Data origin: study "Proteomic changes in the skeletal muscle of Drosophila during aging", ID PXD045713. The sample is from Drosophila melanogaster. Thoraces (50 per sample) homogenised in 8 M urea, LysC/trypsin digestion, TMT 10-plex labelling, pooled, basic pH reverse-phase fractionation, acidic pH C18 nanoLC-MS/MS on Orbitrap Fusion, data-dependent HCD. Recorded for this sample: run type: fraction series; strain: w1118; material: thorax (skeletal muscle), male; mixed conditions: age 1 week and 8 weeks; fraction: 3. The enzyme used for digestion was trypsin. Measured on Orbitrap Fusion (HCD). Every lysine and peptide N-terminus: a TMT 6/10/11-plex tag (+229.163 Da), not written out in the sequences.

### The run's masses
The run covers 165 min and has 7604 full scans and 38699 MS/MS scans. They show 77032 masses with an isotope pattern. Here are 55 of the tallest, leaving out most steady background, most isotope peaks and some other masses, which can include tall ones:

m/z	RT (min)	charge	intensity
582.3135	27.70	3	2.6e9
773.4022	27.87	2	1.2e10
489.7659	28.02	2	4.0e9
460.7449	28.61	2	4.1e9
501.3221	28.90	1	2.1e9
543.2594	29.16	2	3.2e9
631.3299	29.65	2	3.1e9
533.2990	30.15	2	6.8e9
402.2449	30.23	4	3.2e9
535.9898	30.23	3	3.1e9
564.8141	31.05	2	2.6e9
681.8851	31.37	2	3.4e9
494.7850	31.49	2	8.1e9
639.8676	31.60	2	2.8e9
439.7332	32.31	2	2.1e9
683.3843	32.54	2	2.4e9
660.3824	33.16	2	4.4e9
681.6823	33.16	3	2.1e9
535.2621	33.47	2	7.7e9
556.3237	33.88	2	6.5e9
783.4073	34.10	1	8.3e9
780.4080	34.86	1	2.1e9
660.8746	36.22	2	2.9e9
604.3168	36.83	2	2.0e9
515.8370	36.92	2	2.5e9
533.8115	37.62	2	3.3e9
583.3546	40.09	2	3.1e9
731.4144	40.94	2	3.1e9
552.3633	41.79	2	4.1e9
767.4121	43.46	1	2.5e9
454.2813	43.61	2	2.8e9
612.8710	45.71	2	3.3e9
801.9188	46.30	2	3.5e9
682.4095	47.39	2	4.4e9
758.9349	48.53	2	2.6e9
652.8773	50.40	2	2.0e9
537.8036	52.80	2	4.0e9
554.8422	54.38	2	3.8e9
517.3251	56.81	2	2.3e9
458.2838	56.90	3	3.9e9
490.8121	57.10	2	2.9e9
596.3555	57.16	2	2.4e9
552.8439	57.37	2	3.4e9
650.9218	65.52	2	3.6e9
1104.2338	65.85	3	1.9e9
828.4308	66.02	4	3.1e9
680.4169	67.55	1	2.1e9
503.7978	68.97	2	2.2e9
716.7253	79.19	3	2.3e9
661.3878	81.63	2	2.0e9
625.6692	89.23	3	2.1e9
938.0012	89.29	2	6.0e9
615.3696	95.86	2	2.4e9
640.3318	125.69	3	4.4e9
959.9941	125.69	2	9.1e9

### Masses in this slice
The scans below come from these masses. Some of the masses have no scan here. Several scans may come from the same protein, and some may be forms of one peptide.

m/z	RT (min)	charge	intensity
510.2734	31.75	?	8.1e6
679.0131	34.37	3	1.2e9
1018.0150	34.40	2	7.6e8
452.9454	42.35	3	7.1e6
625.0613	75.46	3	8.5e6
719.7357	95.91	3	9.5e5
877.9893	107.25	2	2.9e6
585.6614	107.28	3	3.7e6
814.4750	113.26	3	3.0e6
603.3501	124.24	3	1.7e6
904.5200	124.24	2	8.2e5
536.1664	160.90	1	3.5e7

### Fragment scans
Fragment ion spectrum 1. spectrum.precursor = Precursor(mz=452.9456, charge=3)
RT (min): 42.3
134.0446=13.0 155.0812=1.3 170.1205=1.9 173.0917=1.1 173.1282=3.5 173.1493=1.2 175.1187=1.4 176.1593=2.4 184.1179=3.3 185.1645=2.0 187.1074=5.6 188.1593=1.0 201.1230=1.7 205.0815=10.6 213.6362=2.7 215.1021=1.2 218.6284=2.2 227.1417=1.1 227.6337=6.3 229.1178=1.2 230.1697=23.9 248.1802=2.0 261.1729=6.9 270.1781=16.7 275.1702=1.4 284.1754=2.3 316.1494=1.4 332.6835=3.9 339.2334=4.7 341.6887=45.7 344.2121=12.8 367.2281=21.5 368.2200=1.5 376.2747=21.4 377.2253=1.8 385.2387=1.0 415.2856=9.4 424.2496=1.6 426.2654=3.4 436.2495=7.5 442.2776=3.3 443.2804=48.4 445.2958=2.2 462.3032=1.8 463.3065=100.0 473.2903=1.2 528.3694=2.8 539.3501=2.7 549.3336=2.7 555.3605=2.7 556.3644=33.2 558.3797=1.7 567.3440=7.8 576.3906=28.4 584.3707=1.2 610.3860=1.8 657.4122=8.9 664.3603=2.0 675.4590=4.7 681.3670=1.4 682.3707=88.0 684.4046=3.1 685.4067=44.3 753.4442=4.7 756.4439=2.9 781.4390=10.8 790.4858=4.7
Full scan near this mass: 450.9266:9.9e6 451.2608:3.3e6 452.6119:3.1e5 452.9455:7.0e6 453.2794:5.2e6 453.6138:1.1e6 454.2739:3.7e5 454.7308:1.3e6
Top hit: HSIDVISK
Reliability: 99%
Protein: Apolipophorins (apolpp, Q9V496)
Ion assignments: y1 (376.2747), y2 (463.3065), y3 (576.3906), y4 (675.4590), y5 (790.4858), b1 (367.2281), b1++ (184.1179), b2++ (227.6337), b3 (567.3440), b3++ (284.1754), b4 (682.3707), b4++ (341.6887), b5 (781.4390), y2-H2O (445.2958), y3-H2O (558.3797), y6-H2O++ (443.2804), b2-H2O (436.2495), b2-H2O++ (218.6284), b3-H2O (549.3336), b3-H2O++ (275.1702), b4-H2O (664.3603), b4-H2O++ (332.6835), a1 (339.2334), a2 (426.2654), a3 (539.3501), a5 (753.4442), internal-SI-CO (173.1282), internal-DV-CO (187.1074), internal-SI (201.1230), internal-DV (215.1021), internal-ID (229.1178), internal-SID (316.1494), whole tag (230.1697)

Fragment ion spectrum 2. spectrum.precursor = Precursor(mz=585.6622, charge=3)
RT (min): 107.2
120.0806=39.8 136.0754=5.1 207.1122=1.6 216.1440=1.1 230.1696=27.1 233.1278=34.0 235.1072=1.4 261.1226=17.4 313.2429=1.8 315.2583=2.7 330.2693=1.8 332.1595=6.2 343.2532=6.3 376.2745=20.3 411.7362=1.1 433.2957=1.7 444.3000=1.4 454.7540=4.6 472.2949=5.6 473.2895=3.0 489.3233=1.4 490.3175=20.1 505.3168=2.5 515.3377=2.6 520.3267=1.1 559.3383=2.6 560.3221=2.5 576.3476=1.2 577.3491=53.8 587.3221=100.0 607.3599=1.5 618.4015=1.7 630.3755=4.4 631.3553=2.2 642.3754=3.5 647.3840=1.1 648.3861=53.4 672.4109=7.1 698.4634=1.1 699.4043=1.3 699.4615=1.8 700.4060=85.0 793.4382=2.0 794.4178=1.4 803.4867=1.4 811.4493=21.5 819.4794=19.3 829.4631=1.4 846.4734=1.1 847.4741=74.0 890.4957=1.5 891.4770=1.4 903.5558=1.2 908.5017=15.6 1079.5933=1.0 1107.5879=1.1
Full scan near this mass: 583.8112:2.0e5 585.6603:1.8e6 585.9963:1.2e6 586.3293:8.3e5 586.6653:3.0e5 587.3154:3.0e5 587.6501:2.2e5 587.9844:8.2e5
Top hit: LEDLFPYASNK
Reliability: 99%
Protein: JIL-1 anchoring and stabilizing protein, isoform A (Jasper, Q9VAA9)
Ion assignments: y1 (376.2745), y2 (490.3175), y3 (577.3491), y4 (648.3861), y5 (811.4493), y6 (908.5017), y6++ (454.7540), b1 (343.2532), b2 (472.2949), b3 (587.3221), b4 (700.4060), b5 (847.4741), b7 (1107.5879), y2-NH3 (473.2895), y3-H2O (559.3383), y3-NH3 (560.3221), y4-H2O (630.3755), y4-NH3 (631.3553), y5-H2O (793.4382), y5-NH3 (794.4178), y6-H2O (890.4957), y6-NH3 (891.4770), b5-H2O (829.4631), a1 (315.2583), a2 (444.3000), a4 (672.4109), a5 (819.4794), a7 (1079.5933), internal-YA-CO (207.1122), internal-PY-CO (233.1278), internal-YA (235.1072), internal-PY (261.1226), internal-PYA (332.1595), F immonium (120.0806), Y immonium (136.0754), whole tag (230.1696)

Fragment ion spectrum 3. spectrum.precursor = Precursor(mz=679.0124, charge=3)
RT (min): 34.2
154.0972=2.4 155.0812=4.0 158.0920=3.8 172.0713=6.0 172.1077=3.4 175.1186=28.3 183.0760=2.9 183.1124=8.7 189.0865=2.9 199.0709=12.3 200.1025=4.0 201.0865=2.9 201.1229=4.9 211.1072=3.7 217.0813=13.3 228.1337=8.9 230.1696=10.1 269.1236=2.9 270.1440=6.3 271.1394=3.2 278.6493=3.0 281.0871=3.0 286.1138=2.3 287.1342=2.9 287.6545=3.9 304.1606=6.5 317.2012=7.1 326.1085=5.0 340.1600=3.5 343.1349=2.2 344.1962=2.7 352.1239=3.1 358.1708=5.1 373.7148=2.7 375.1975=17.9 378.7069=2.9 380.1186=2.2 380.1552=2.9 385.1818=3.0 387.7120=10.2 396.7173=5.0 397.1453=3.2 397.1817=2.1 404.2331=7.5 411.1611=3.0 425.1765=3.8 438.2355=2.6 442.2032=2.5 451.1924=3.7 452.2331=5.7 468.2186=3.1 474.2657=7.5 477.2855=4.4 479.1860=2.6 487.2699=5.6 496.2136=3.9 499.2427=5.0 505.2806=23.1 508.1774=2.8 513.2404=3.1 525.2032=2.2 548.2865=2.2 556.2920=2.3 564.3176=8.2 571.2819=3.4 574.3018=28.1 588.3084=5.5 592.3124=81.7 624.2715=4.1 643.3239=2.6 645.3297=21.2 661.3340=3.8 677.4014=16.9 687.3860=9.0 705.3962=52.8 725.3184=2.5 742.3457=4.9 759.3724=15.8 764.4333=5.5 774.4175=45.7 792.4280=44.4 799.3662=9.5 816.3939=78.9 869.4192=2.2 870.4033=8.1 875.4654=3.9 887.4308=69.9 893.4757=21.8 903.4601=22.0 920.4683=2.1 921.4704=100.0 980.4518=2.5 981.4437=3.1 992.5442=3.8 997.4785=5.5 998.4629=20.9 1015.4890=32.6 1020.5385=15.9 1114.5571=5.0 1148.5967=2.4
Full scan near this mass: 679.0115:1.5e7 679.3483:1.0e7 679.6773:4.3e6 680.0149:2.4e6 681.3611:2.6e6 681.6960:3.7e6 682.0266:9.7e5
Top hit: SSTSLSEVQAGNGNVAER
Reliability: 99%
Protein: Apolipophorins (apolpp, Q9V496)
Ion assignments: y1 (175.1186), y2 (304.1606), y3 (375.1975), y4 (474.2657), y5 (588.3084), y6 (645.3297), y7 (759.3724), y8 (816.3939), y9 (887.4308), y10 (1015.4890), y11 (1114.5571), b1 (317.2012), b2 (404.2331), b3 (505.2806), b4 (592.3124), b5 (705.3962), b6 (792.4280), b7 (921.4704), b8 (1020.5385), b9 (1148.5967), y1-NH3 (158.0920), y2-NH3 (287.1342), y3-NH3 (358.1708), y5-NH3 (571.2819), y7-NH3 (742.3457), y8-NH3 (799.3662), y9-H2O (869.4192), y9-NH3 (870.4033), y10-H2O (997.4785), y10-NH3 (998.4629), y10-H2O++ (499.2427), b3-H2O (487.2699), b4-H2O (574.3018), b5-H2O (687.3860), b6-H2O (774.4175), b7-H2O (903.4601), a3 (477.2855), a4 (564.3176), a5 (677.4014), a6 (764.4333), a7 (893.4757), a8 (992.5442), internal-GN (172.0713), internal-QA-CO (172.1077), internal-AE-H2O (183.0760), internal-SL-H2O (183.1124), internal-ST (189.0865), internal-SE-H2O (199.0709), internal-QA (200.1025), internal-AE (201.0865), internal-SL (201.1229), internal-SE (217.0813), internal-VQ (228.1337), internal-GNV (271.1394), internal-NGN (286.1138), internal-GNGN (343.1349), internal-NGNV (385.1818), whole tag (230.1696)

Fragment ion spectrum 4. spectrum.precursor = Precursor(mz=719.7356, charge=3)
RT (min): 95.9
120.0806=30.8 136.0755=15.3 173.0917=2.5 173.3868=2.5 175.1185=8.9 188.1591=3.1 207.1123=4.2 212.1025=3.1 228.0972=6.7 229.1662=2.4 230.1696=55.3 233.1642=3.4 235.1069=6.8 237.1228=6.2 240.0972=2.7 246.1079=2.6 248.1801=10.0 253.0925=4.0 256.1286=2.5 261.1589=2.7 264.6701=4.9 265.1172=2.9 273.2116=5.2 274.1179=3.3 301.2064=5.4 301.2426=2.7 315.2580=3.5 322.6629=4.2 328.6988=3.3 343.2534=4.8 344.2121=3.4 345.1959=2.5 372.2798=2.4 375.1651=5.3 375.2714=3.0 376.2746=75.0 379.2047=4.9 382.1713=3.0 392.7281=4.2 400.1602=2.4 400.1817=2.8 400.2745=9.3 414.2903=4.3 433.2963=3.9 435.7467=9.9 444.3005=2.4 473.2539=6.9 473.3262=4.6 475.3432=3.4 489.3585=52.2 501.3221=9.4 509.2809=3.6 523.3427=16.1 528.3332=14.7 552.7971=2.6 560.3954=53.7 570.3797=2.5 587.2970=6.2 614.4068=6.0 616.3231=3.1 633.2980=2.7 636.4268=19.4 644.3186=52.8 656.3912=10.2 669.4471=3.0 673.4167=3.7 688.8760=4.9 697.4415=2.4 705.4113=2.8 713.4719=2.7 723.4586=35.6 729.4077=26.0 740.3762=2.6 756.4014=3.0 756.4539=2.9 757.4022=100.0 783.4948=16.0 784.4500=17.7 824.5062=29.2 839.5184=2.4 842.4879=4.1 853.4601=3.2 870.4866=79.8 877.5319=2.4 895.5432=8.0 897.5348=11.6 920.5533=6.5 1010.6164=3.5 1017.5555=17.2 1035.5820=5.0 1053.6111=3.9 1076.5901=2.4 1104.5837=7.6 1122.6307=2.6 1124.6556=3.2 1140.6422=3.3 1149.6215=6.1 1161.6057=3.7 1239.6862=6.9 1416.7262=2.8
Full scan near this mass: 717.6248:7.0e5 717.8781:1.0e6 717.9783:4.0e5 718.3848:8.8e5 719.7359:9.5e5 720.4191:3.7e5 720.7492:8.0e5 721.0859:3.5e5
Top hit: NENGIIFSGTATYALK
Reliability: 99%
Protein: Apolipophorins (apolpp, Q9V496)
Ion assignments: y1 (376.2746), y2 (489.3585), y3 (560.3954), y4 (723.4586), y5 (824.5062), y6 (895.5432), y8 (1053.6111), y9 (1140.6422), b1 (344.2121), b2 (473.2539), b3 (587.2970), b4 (644.3186), b5 (757.4022), b6 (870.4866), b7 (1017.5555), b8 (1104.5837), b9 (1161.6057), y6-H2O (877.5319), y9-H2O (1122.6307), b5-NH3 (740.3762), b6-NH3 (853.4601), b12-H2O (1416.7262), a4 (616.3231), a5 (729.4077), a6 (842.4879), a8 (1076.5901), internal-TA (173.0917), internal-FS-CO (207.1123), internal-SGT-H2O (228.0972), internal-IF-CO (233.1642), internal-FS (235.1069), internal-TY-CO (237.1228), internal-SGT (246.1079), internal-IF (261.1589), internal-TY (265.1172), F immonium (120.0806), Y immonium (136.0755), whole tag (230.1696)

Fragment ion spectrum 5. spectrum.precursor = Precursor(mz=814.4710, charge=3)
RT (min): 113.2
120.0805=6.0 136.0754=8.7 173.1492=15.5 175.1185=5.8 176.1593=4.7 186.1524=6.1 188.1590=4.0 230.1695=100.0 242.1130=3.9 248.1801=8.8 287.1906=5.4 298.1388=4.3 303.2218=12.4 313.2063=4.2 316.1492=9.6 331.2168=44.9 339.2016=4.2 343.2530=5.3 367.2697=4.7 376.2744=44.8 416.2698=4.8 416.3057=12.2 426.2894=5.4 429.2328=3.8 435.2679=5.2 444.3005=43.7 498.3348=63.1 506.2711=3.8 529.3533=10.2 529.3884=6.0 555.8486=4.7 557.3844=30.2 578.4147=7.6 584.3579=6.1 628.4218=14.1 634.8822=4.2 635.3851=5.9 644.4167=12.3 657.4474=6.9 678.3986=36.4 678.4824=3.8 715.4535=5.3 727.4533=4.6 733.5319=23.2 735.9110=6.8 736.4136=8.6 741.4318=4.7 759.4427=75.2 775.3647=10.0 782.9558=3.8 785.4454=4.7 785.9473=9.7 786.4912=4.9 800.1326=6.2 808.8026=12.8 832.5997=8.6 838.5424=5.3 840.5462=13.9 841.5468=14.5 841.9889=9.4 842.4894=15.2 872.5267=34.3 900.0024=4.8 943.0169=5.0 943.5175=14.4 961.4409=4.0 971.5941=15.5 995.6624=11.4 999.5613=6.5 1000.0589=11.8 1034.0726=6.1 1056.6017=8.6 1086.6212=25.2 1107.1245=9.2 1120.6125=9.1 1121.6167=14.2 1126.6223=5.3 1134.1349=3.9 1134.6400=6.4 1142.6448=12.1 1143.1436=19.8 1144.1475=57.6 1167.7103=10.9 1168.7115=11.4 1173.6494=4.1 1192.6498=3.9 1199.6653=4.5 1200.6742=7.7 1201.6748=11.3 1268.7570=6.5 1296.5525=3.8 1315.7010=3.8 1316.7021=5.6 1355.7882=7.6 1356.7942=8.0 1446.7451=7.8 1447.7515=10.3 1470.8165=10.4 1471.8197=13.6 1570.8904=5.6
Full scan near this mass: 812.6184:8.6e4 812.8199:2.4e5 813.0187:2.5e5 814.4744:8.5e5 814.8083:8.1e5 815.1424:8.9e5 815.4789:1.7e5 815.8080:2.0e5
Top hit: TILSDLVDSTGDYVKK
Reliability: 99%
Protein: Apolipophorins (apolpp, Q9V496)
Ion assignments: y1 (376.2744), y2 (733.5319), y2++ (367.2697), y3 (832.5997), y4 (995.6624), y4++ (498.3348), y5++ (555.8486), y6 (1167.7103), y6++ (584.3579), y7 (1268.7570), y7++ (634.8822), y8 (1355.7882), y8++ (678.3986), y9 (1470.8165), y9++ (735.9110), y10++ (785.4454), y11++ (841.9889), y13++ (943.0169), y14++ (999.5613), b1 (331.2168), b2 (444.3005), b3 (557.3844), b4 (644.4167), b5 (759.4427), b6 (872.5267), b7 (971.5941), b8 (1086.6212), b9 (1173.6494), b12 (1446.7451), b2-H2O (426.2894), b5-H2O (741.4318), a1 (303.2218), a2 (416.3057), a3 (529.3884), p-NH3+++ (808.8026), internal-LSD-H2O (298.1388), internal-LSD (316.1492), internal-ILSD (429.2328), Y immonium (136.0754), whole tag (230.1695), y7++ isotope (635.3851), y9++ isotope (736.4136), y11++ isotope (842.4894), y14++ isotope (1000.0589), y6 isotope (1168.7115), y8 isotope (1356.7942), b12 isotope (1447.7515), y9 isotope (1471.8197)

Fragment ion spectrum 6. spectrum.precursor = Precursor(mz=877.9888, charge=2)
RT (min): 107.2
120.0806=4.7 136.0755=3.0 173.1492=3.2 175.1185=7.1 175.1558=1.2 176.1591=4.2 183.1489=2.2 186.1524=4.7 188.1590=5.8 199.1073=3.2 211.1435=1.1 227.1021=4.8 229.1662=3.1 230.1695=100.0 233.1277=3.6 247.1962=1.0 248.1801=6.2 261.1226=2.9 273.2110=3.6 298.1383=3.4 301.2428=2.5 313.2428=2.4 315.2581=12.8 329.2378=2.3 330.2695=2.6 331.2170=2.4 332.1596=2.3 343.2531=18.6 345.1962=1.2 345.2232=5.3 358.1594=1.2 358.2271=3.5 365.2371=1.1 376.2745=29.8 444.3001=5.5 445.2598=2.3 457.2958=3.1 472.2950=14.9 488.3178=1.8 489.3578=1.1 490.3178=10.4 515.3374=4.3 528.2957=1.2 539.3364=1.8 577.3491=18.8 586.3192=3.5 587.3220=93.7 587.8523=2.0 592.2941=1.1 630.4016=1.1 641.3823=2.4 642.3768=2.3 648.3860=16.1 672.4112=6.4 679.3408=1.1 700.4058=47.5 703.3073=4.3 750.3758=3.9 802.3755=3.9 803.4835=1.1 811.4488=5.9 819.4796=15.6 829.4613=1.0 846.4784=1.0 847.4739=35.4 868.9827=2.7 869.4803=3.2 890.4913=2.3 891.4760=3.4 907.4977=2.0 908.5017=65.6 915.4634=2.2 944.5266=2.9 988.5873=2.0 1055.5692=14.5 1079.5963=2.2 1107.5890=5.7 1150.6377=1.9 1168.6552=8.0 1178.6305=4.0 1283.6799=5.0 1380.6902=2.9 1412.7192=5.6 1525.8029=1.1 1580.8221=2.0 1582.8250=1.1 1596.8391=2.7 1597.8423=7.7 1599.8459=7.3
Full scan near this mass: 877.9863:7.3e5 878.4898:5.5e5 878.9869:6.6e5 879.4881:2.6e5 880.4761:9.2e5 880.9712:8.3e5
Same neutral mass as scan 2, at another charge and at about the same time. The peaks in common include scan 2's b5, b7, y1, y2, y3, y4, y5 and y6.
Top hit: LEDLFPYASNK
Reliability: 99%
Protein: JIL-1 anchoring and stabilizing protein, isoform A (Jasper, Q9VAA9)
Ion assignments: y1 (376.2745), y2 (490.3178), y3 (577.3491), y4 (648.3860), y5 (811.4488), y6 (908.5017), y7 (1055.5692), y8 (1168.6552), y9 (1283.6799), y10 (1412.7192), b1 (343.2531), b2 (472.2950), b3 (587.3220), b4 (700.4058), b5 (847.4739), b6 (944.5266), b7 (1107.5890), b8 (1178.6305), y6-H2O (890.4913), y6-NH3 (891.4760), y8-H2O (1150.6377), b5-H2O (829.4613), a1 (315.2581), a2 (444.3001), a4 (672.4112), a5 (819.4796), a7 (1079.5963), p-H2O++ (868.9827), p-NH3++ (869.4803), internal-PY-CO (233.1277), internal-PY (261.1226), internal-PYA (332.1596), internal-EDL (358.1594), F immonium (120.0806), Y immonium (136.0755), whole tag (230.1695)

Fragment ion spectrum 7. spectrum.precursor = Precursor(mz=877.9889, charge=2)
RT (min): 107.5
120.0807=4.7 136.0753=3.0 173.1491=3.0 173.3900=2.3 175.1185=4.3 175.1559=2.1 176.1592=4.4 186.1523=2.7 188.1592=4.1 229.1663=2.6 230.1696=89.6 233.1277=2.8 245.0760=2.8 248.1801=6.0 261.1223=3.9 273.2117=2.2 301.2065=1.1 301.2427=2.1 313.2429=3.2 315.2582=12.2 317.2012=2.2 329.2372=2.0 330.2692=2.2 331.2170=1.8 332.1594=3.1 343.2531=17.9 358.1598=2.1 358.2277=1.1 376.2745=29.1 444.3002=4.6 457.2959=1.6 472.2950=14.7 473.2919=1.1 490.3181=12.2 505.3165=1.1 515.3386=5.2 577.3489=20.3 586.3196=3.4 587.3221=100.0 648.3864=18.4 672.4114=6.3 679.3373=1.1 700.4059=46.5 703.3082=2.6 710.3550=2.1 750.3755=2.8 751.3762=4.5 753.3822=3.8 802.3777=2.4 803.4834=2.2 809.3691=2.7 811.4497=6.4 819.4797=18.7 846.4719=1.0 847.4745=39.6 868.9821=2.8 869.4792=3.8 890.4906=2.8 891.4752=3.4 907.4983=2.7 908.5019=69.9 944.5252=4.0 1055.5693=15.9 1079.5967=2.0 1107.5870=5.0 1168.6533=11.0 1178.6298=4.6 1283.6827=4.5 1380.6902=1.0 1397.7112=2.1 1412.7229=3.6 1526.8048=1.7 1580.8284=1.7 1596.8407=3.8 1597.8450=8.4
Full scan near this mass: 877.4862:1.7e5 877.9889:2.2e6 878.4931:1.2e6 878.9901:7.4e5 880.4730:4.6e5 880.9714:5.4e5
Same precursor as scan 6 and at about the same time. The peaks in common include scan 6's y3, y4, y5, y6, y7, y8, y9 and y10.
Top hit: LEDLFPYASNK
Reliability: 99%
Protein: JIL-1 anchoring and stabilizing protein, isoform A (Jasper, Q9VAA9)
Ion assignments: y1 (376.2745), y2 (490.3181), y3 (577.3489), y4 (648.3864), y5 (811.4497), y6 (908.5019), y7 (1055.5693), y8 (1168.6533), y9 (1283.6827), y10 (1412.7229), b1 (343.2531), b2 (472.2950), b3 (587.3221), b4 (700.4059), b5 (847.4745), b6 (944.5252), b7 (1107.5870), b8 (1178.6298), y2-NH3 (473.2919), y6-H2O (890.4906), y6-NH3 (891.4752), a1 (315.2582), a2 (444.3002), a4 (672.4114), a5 (819.4797), a7 (1079.5967), p-H2O++ (868.9821), p-NH3++ (869.4792), internal-PY-CO (233.1277), internal-ED (245.0760), internal-PY (261.1223), internal-PYA (332.1594), internal-EDL (358.1598), F immonium (120.0807), Y immonium (136.0753), whole tag (230.1696)

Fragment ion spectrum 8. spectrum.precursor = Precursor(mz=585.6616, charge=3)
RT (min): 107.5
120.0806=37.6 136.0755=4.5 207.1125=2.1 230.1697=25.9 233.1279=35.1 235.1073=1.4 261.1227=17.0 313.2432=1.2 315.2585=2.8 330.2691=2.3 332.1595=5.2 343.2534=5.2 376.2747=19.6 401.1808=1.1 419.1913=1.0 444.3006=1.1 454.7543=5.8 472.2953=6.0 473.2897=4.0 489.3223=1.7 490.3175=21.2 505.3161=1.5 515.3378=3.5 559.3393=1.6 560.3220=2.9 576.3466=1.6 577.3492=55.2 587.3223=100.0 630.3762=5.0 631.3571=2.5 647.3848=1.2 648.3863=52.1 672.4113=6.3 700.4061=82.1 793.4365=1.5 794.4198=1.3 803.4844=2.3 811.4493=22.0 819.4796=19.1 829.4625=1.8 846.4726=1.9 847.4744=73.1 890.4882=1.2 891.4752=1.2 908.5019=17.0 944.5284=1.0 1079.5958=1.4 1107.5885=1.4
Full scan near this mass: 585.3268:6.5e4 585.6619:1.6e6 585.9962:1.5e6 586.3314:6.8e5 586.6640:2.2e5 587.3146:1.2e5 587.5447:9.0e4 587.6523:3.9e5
The same neutral mass as scan 6, at another charge and at about the same time. The peaks in common include that scan's b6, b7, y1, y2, y3, y4, y5 and y6.
Top hit: LEDLFPYASNK
Reliability: 99%
Protein: JIL-1 anchoring and stabilizing protein, isoform A (Jasper, Q9VAA9)
Ion assignments: y1 (376.2747), y2 (490.3175), y3 (577.3492), y4 (648.3863), y5 (811.4493), y6 (908.5019), y6++ (454.7543), b1 (343.2534), b2 (472.2953), b3 (587.3223), b4 (700.4061), b5 (847.4744), b6 (944.5284), b7 (1107.5885), y2-NH3 (473.2897), y3-H2O (559.3393), y3-NH3 (560.3220), y4-H2O (630.3762), y4-NH3 (631.3571), y5-H2O (793.4365), y5-NH3 (794.4198), y6-H2O (890.4882), y6-NH3 (891.4752), b5-H2O (829.4625), a1 (315.2585), a2 (444.3006), a4 (672.4113), a5 (819.4796), a7 (1079.5958), internal-YA-CO (207.1125), internal-PY-CO (233.1279), internal-YA (235.1073), internal-PY (261.1227), internal-PYA (332.1595), internal-PYAS (419.1913), F immonium (120.0806), Y immonium (136.0755), whole tag (230.1697)

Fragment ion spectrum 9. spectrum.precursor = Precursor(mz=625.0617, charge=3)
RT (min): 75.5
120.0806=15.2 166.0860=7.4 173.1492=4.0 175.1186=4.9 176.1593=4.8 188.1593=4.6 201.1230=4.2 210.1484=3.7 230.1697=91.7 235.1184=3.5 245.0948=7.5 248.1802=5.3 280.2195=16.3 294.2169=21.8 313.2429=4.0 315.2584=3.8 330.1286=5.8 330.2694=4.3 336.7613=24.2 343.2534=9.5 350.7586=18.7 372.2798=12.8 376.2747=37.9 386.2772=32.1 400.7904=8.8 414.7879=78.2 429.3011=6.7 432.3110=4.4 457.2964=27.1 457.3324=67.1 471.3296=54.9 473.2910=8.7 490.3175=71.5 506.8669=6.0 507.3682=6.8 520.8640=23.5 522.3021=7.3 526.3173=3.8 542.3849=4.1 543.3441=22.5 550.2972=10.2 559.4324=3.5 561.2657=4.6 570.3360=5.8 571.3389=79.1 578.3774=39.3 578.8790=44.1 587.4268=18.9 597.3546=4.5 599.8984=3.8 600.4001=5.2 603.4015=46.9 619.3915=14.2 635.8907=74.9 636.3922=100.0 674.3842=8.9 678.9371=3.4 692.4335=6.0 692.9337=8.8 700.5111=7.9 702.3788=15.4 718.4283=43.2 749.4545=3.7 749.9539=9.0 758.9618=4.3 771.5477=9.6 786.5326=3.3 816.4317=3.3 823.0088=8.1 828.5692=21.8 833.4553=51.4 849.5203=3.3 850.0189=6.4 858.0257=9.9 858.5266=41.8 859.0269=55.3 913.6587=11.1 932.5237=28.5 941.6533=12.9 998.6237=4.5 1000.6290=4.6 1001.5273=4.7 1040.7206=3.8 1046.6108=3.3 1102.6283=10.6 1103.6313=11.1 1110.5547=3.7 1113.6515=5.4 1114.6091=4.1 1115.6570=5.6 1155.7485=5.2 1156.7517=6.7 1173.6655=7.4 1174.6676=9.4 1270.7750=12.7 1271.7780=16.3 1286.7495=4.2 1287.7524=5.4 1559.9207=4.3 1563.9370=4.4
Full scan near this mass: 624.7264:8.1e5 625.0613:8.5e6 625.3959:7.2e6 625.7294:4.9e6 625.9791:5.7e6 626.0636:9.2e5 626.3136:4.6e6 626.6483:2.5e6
Top hit: KIAGIVDDINK
Reliability: 99%
Protein: Apolipophorins (apolpp, Q9V496)
Ion assignments: y1 (376.2747), y2 (490.3175), y3 (603.4015), y4 (718.4283), y5 (833.4553), y6 (932.5237), y8 (1102.6283), y9 (1173.6655), y10 (1286.7495), b1 (587.4268), b1++ (294.2169), b2 (700.5111), b2++ (350.7586), b3 (771.5477), b3++ (386.2772), b4 (828.5692), b4++ (414.7879), b5 (941.6533), b5++ (471.3296), b6 (1040.7206), b6++ (520.8640), b7 (1155.7485), b7++ (578.3774), b8 (1270.7750), b8++ (635.8907), b9++ (692.4335), b10++ (749.4545), y2-NH3 (473.2910), y5-NH3 (816.4317), a1 (559.4324), a5 (913.6587), p-NH3+++ (619.3915), internal-VDD (330.1286), whole tag (230.1697), b7++ isotope (578.8790), b8++ isotope (636.3922), b9++ isotope (692.9337), y8 isotope (1103.6313), b7 isotope (1156.7517), y9 isotope (1174.6676), b8 isotope (1271.7780), y10 isotope (1287.7524)

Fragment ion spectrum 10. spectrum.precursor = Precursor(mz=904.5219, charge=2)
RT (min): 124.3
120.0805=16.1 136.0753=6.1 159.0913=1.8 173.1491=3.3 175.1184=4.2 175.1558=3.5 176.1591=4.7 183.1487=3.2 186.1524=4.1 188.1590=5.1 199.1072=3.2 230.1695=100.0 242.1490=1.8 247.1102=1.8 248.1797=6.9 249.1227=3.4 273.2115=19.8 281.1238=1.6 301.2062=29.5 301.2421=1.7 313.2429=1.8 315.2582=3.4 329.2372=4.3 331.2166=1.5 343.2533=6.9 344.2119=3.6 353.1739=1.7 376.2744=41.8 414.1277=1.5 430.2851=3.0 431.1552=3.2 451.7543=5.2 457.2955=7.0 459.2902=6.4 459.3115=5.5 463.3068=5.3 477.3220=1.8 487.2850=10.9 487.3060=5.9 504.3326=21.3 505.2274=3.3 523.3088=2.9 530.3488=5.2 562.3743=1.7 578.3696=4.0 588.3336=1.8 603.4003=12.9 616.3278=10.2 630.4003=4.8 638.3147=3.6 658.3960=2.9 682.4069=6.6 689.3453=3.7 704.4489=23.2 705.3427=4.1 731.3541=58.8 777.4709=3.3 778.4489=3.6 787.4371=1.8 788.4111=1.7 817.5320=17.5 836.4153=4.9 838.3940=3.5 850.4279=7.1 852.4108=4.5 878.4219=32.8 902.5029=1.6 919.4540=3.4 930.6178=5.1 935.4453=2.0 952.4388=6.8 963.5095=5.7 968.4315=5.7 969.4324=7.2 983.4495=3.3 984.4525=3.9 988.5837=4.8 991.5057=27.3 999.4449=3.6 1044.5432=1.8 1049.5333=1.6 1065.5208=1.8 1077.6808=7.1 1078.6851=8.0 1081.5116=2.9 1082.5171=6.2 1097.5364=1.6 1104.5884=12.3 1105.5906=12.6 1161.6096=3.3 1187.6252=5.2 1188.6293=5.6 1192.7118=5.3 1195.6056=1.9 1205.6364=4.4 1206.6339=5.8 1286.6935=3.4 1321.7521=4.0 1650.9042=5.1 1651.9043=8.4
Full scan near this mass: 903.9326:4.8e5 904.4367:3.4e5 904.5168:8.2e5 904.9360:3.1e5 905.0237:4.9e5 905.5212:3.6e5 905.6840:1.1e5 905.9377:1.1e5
Top hit: AWEDFIITVQK
Reliability: 99%
Protein: Apolipophorins (apolpp, Q9V496)
Ion assignments: y1 (376.2744), y2 (504.3326), y3 (603.4003), y4 (704.4489), y5 (817.5320), y6 (930.6178), y7 (1077.6808), y8 (1192.7118), y9 (1321.7521), b1 (301.2062), b2 (487.2850), b3 (616.3278), b4 (731.3541), b5 (878.4219), b6 (991.5057), b7 (1104.5884), b8 (1205.6364), y2-NH3 (487.3060), y6-NH3++ (457.2955), b8-H2O (1187.6252), b9-H2O (1286.6935), a1 (273.2115), a2 (459.2902), a3 (588.3336), a5 (850.4279), a6 (963.5095), internal-WED (431.1552), internal-EDFI (505.2274), F immonium (120.0805), W immonium (159.0913), whole tag (230.1695), y7 isotope (1078.6851), b7 isotope (1105.5906), b8-H2O isotope (1188.6293), b8 isotope (1206.6339)

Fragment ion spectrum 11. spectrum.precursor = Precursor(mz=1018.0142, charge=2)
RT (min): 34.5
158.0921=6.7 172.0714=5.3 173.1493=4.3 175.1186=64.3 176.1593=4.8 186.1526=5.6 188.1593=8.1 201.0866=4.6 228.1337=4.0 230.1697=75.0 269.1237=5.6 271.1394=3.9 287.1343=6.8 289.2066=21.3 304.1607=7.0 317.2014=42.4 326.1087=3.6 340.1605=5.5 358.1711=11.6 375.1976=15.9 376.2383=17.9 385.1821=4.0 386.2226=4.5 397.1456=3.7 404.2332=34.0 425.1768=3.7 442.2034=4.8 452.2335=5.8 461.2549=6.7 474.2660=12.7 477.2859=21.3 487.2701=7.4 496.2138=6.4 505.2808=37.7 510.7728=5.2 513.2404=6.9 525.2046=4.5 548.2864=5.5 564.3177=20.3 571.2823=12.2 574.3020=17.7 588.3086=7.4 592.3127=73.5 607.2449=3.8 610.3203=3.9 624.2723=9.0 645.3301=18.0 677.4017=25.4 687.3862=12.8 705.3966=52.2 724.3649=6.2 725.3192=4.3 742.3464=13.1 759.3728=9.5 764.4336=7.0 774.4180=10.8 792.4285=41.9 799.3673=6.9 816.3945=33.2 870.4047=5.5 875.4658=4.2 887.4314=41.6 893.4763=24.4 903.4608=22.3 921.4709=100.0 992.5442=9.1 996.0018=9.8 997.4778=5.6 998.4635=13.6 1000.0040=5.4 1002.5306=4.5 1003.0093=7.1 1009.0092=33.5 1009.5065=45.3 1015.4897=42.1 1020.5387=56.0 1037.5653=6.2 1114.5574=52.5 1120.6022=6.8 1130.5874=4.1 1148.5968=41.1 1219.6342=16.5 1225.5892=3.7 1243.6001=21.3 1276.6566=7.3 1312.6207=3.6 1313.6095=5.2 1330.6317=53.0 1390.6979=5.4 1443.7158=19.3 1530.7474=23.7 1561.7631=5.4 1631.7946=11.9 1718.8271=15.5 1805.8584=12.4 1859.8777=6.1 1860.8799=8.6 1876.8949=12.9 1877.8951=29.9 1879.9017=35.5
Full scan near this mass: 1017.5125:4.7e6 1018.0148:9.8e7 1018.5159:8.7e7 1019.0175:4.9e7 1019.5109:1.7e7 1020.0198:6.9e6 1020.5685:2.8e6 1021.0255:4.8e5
The same neutral mass as scan 3, in a different charge state and at about the same time. Shared peaks include scan 3's y4, y5, y6, y7, y8, y9, y10 and y11.
Top hit: SSTSLSEVQAGNGNVAER
Reliability: 99%
Protein: Apolipophorins (apolpp, Q9V496)
Ion assignments: y1 (175.1186), y2 (304.1607), y3 (375.1976), y4 (474.2660), y5 (588.3086), y6 (645.3301), y7 (759.3728), y8 (816.3945), y9 (887.4314), y10 (1015.4897), y11 (1114.5574), y12 (1243.6001), y13 (1330.6317), y14 (1443.7158), y15 (1530.7474), y16 (1631.7946), y17 (1718.8271), b1 (317.2014), b2 (404.2332), b3 (505.2808), b4 (592.3127), b5 (705.3966), b6 (792.4285), b7 (921.4709), b8 (1020.5387), b9 (1148.5968), b10 (1219.6342), b11 (1276.6566), b12 (1390.6979), b14 (1561.7631), y1-NH3 (158.0921), y2-NH3 (287.1343), y3-NH3 (358.1711), y5-NH3 (571.2823), y7-NH3 (742.3464), y8-NH3 (799.3673), y9-NH3 (870.4047), y10-H2O (997.4778), y10-NH3 (998.4635), y12-H2O (1225.5892), y13-H2O (1312.6207), y13-NH3 (1313.6095), b2-H2O (386.2226), b3-H2O (487.2701), b4-H2O (574.3020), b5-H2O (687.3862), b6-H2O (774.4180), b7-H2O (903.4608), b8-H2O (1002.5306), b9-H2O (1130.5874), a1 (289.2066), a2 (376.2383), a3 (477.2859), a4 (564.3177), a5 (677.4017), a6 (764.4336), a7 (893.4763), a8 (992.5442), a9 (1120.6022), p-H2O++ (1009.0092), p-NH3++ (1009.5065), internal-GN (172.0714), internal-AE (201.0866), internal-VQ (228.1337), internal-GNV (271.1394), internal-NGNV (385.1821), whole tag (230.1697)

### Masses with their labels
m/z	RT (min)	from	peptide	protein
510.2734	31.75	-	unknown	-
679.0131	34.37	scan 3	SSTSLSEVQAGNGNVAER	apolpp
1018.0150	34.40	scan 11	SSTSLSEVQAGNGNVAER	apolpp
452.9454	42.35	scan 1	HSIDVISK	apolpp
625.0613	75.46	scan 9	KIAGIVDDINK	apolpp
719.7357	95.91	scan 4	NENGIIFSGTATYALK	apolpp
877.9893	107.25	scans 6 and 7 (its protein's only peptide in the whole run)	LEDLFPYASNK	Jasper (rests on one peptide)
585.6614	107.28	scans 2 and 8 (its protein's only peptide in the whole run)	LEDLFPYASNK	Jasper (rests on one peptide)
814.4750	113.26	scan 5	TILSDLVDSTGDYVKK	apolpp
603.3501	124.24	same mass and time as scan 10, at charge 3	AWEDFIITVQK	apolpp
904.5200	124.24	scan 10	AWEDFIITVQK	apolpp
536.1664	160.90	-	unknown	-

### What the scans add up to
- Scans 1, 3, 4, 5, 9, 10 and 11: 6 peptides of Apolipophorins (apolpp, Q9V496). These scans cover residues 303-318, 952-969, 1311-1318, 1960-1975, 2504-2514 and 2545-2555 of its 3351 residues.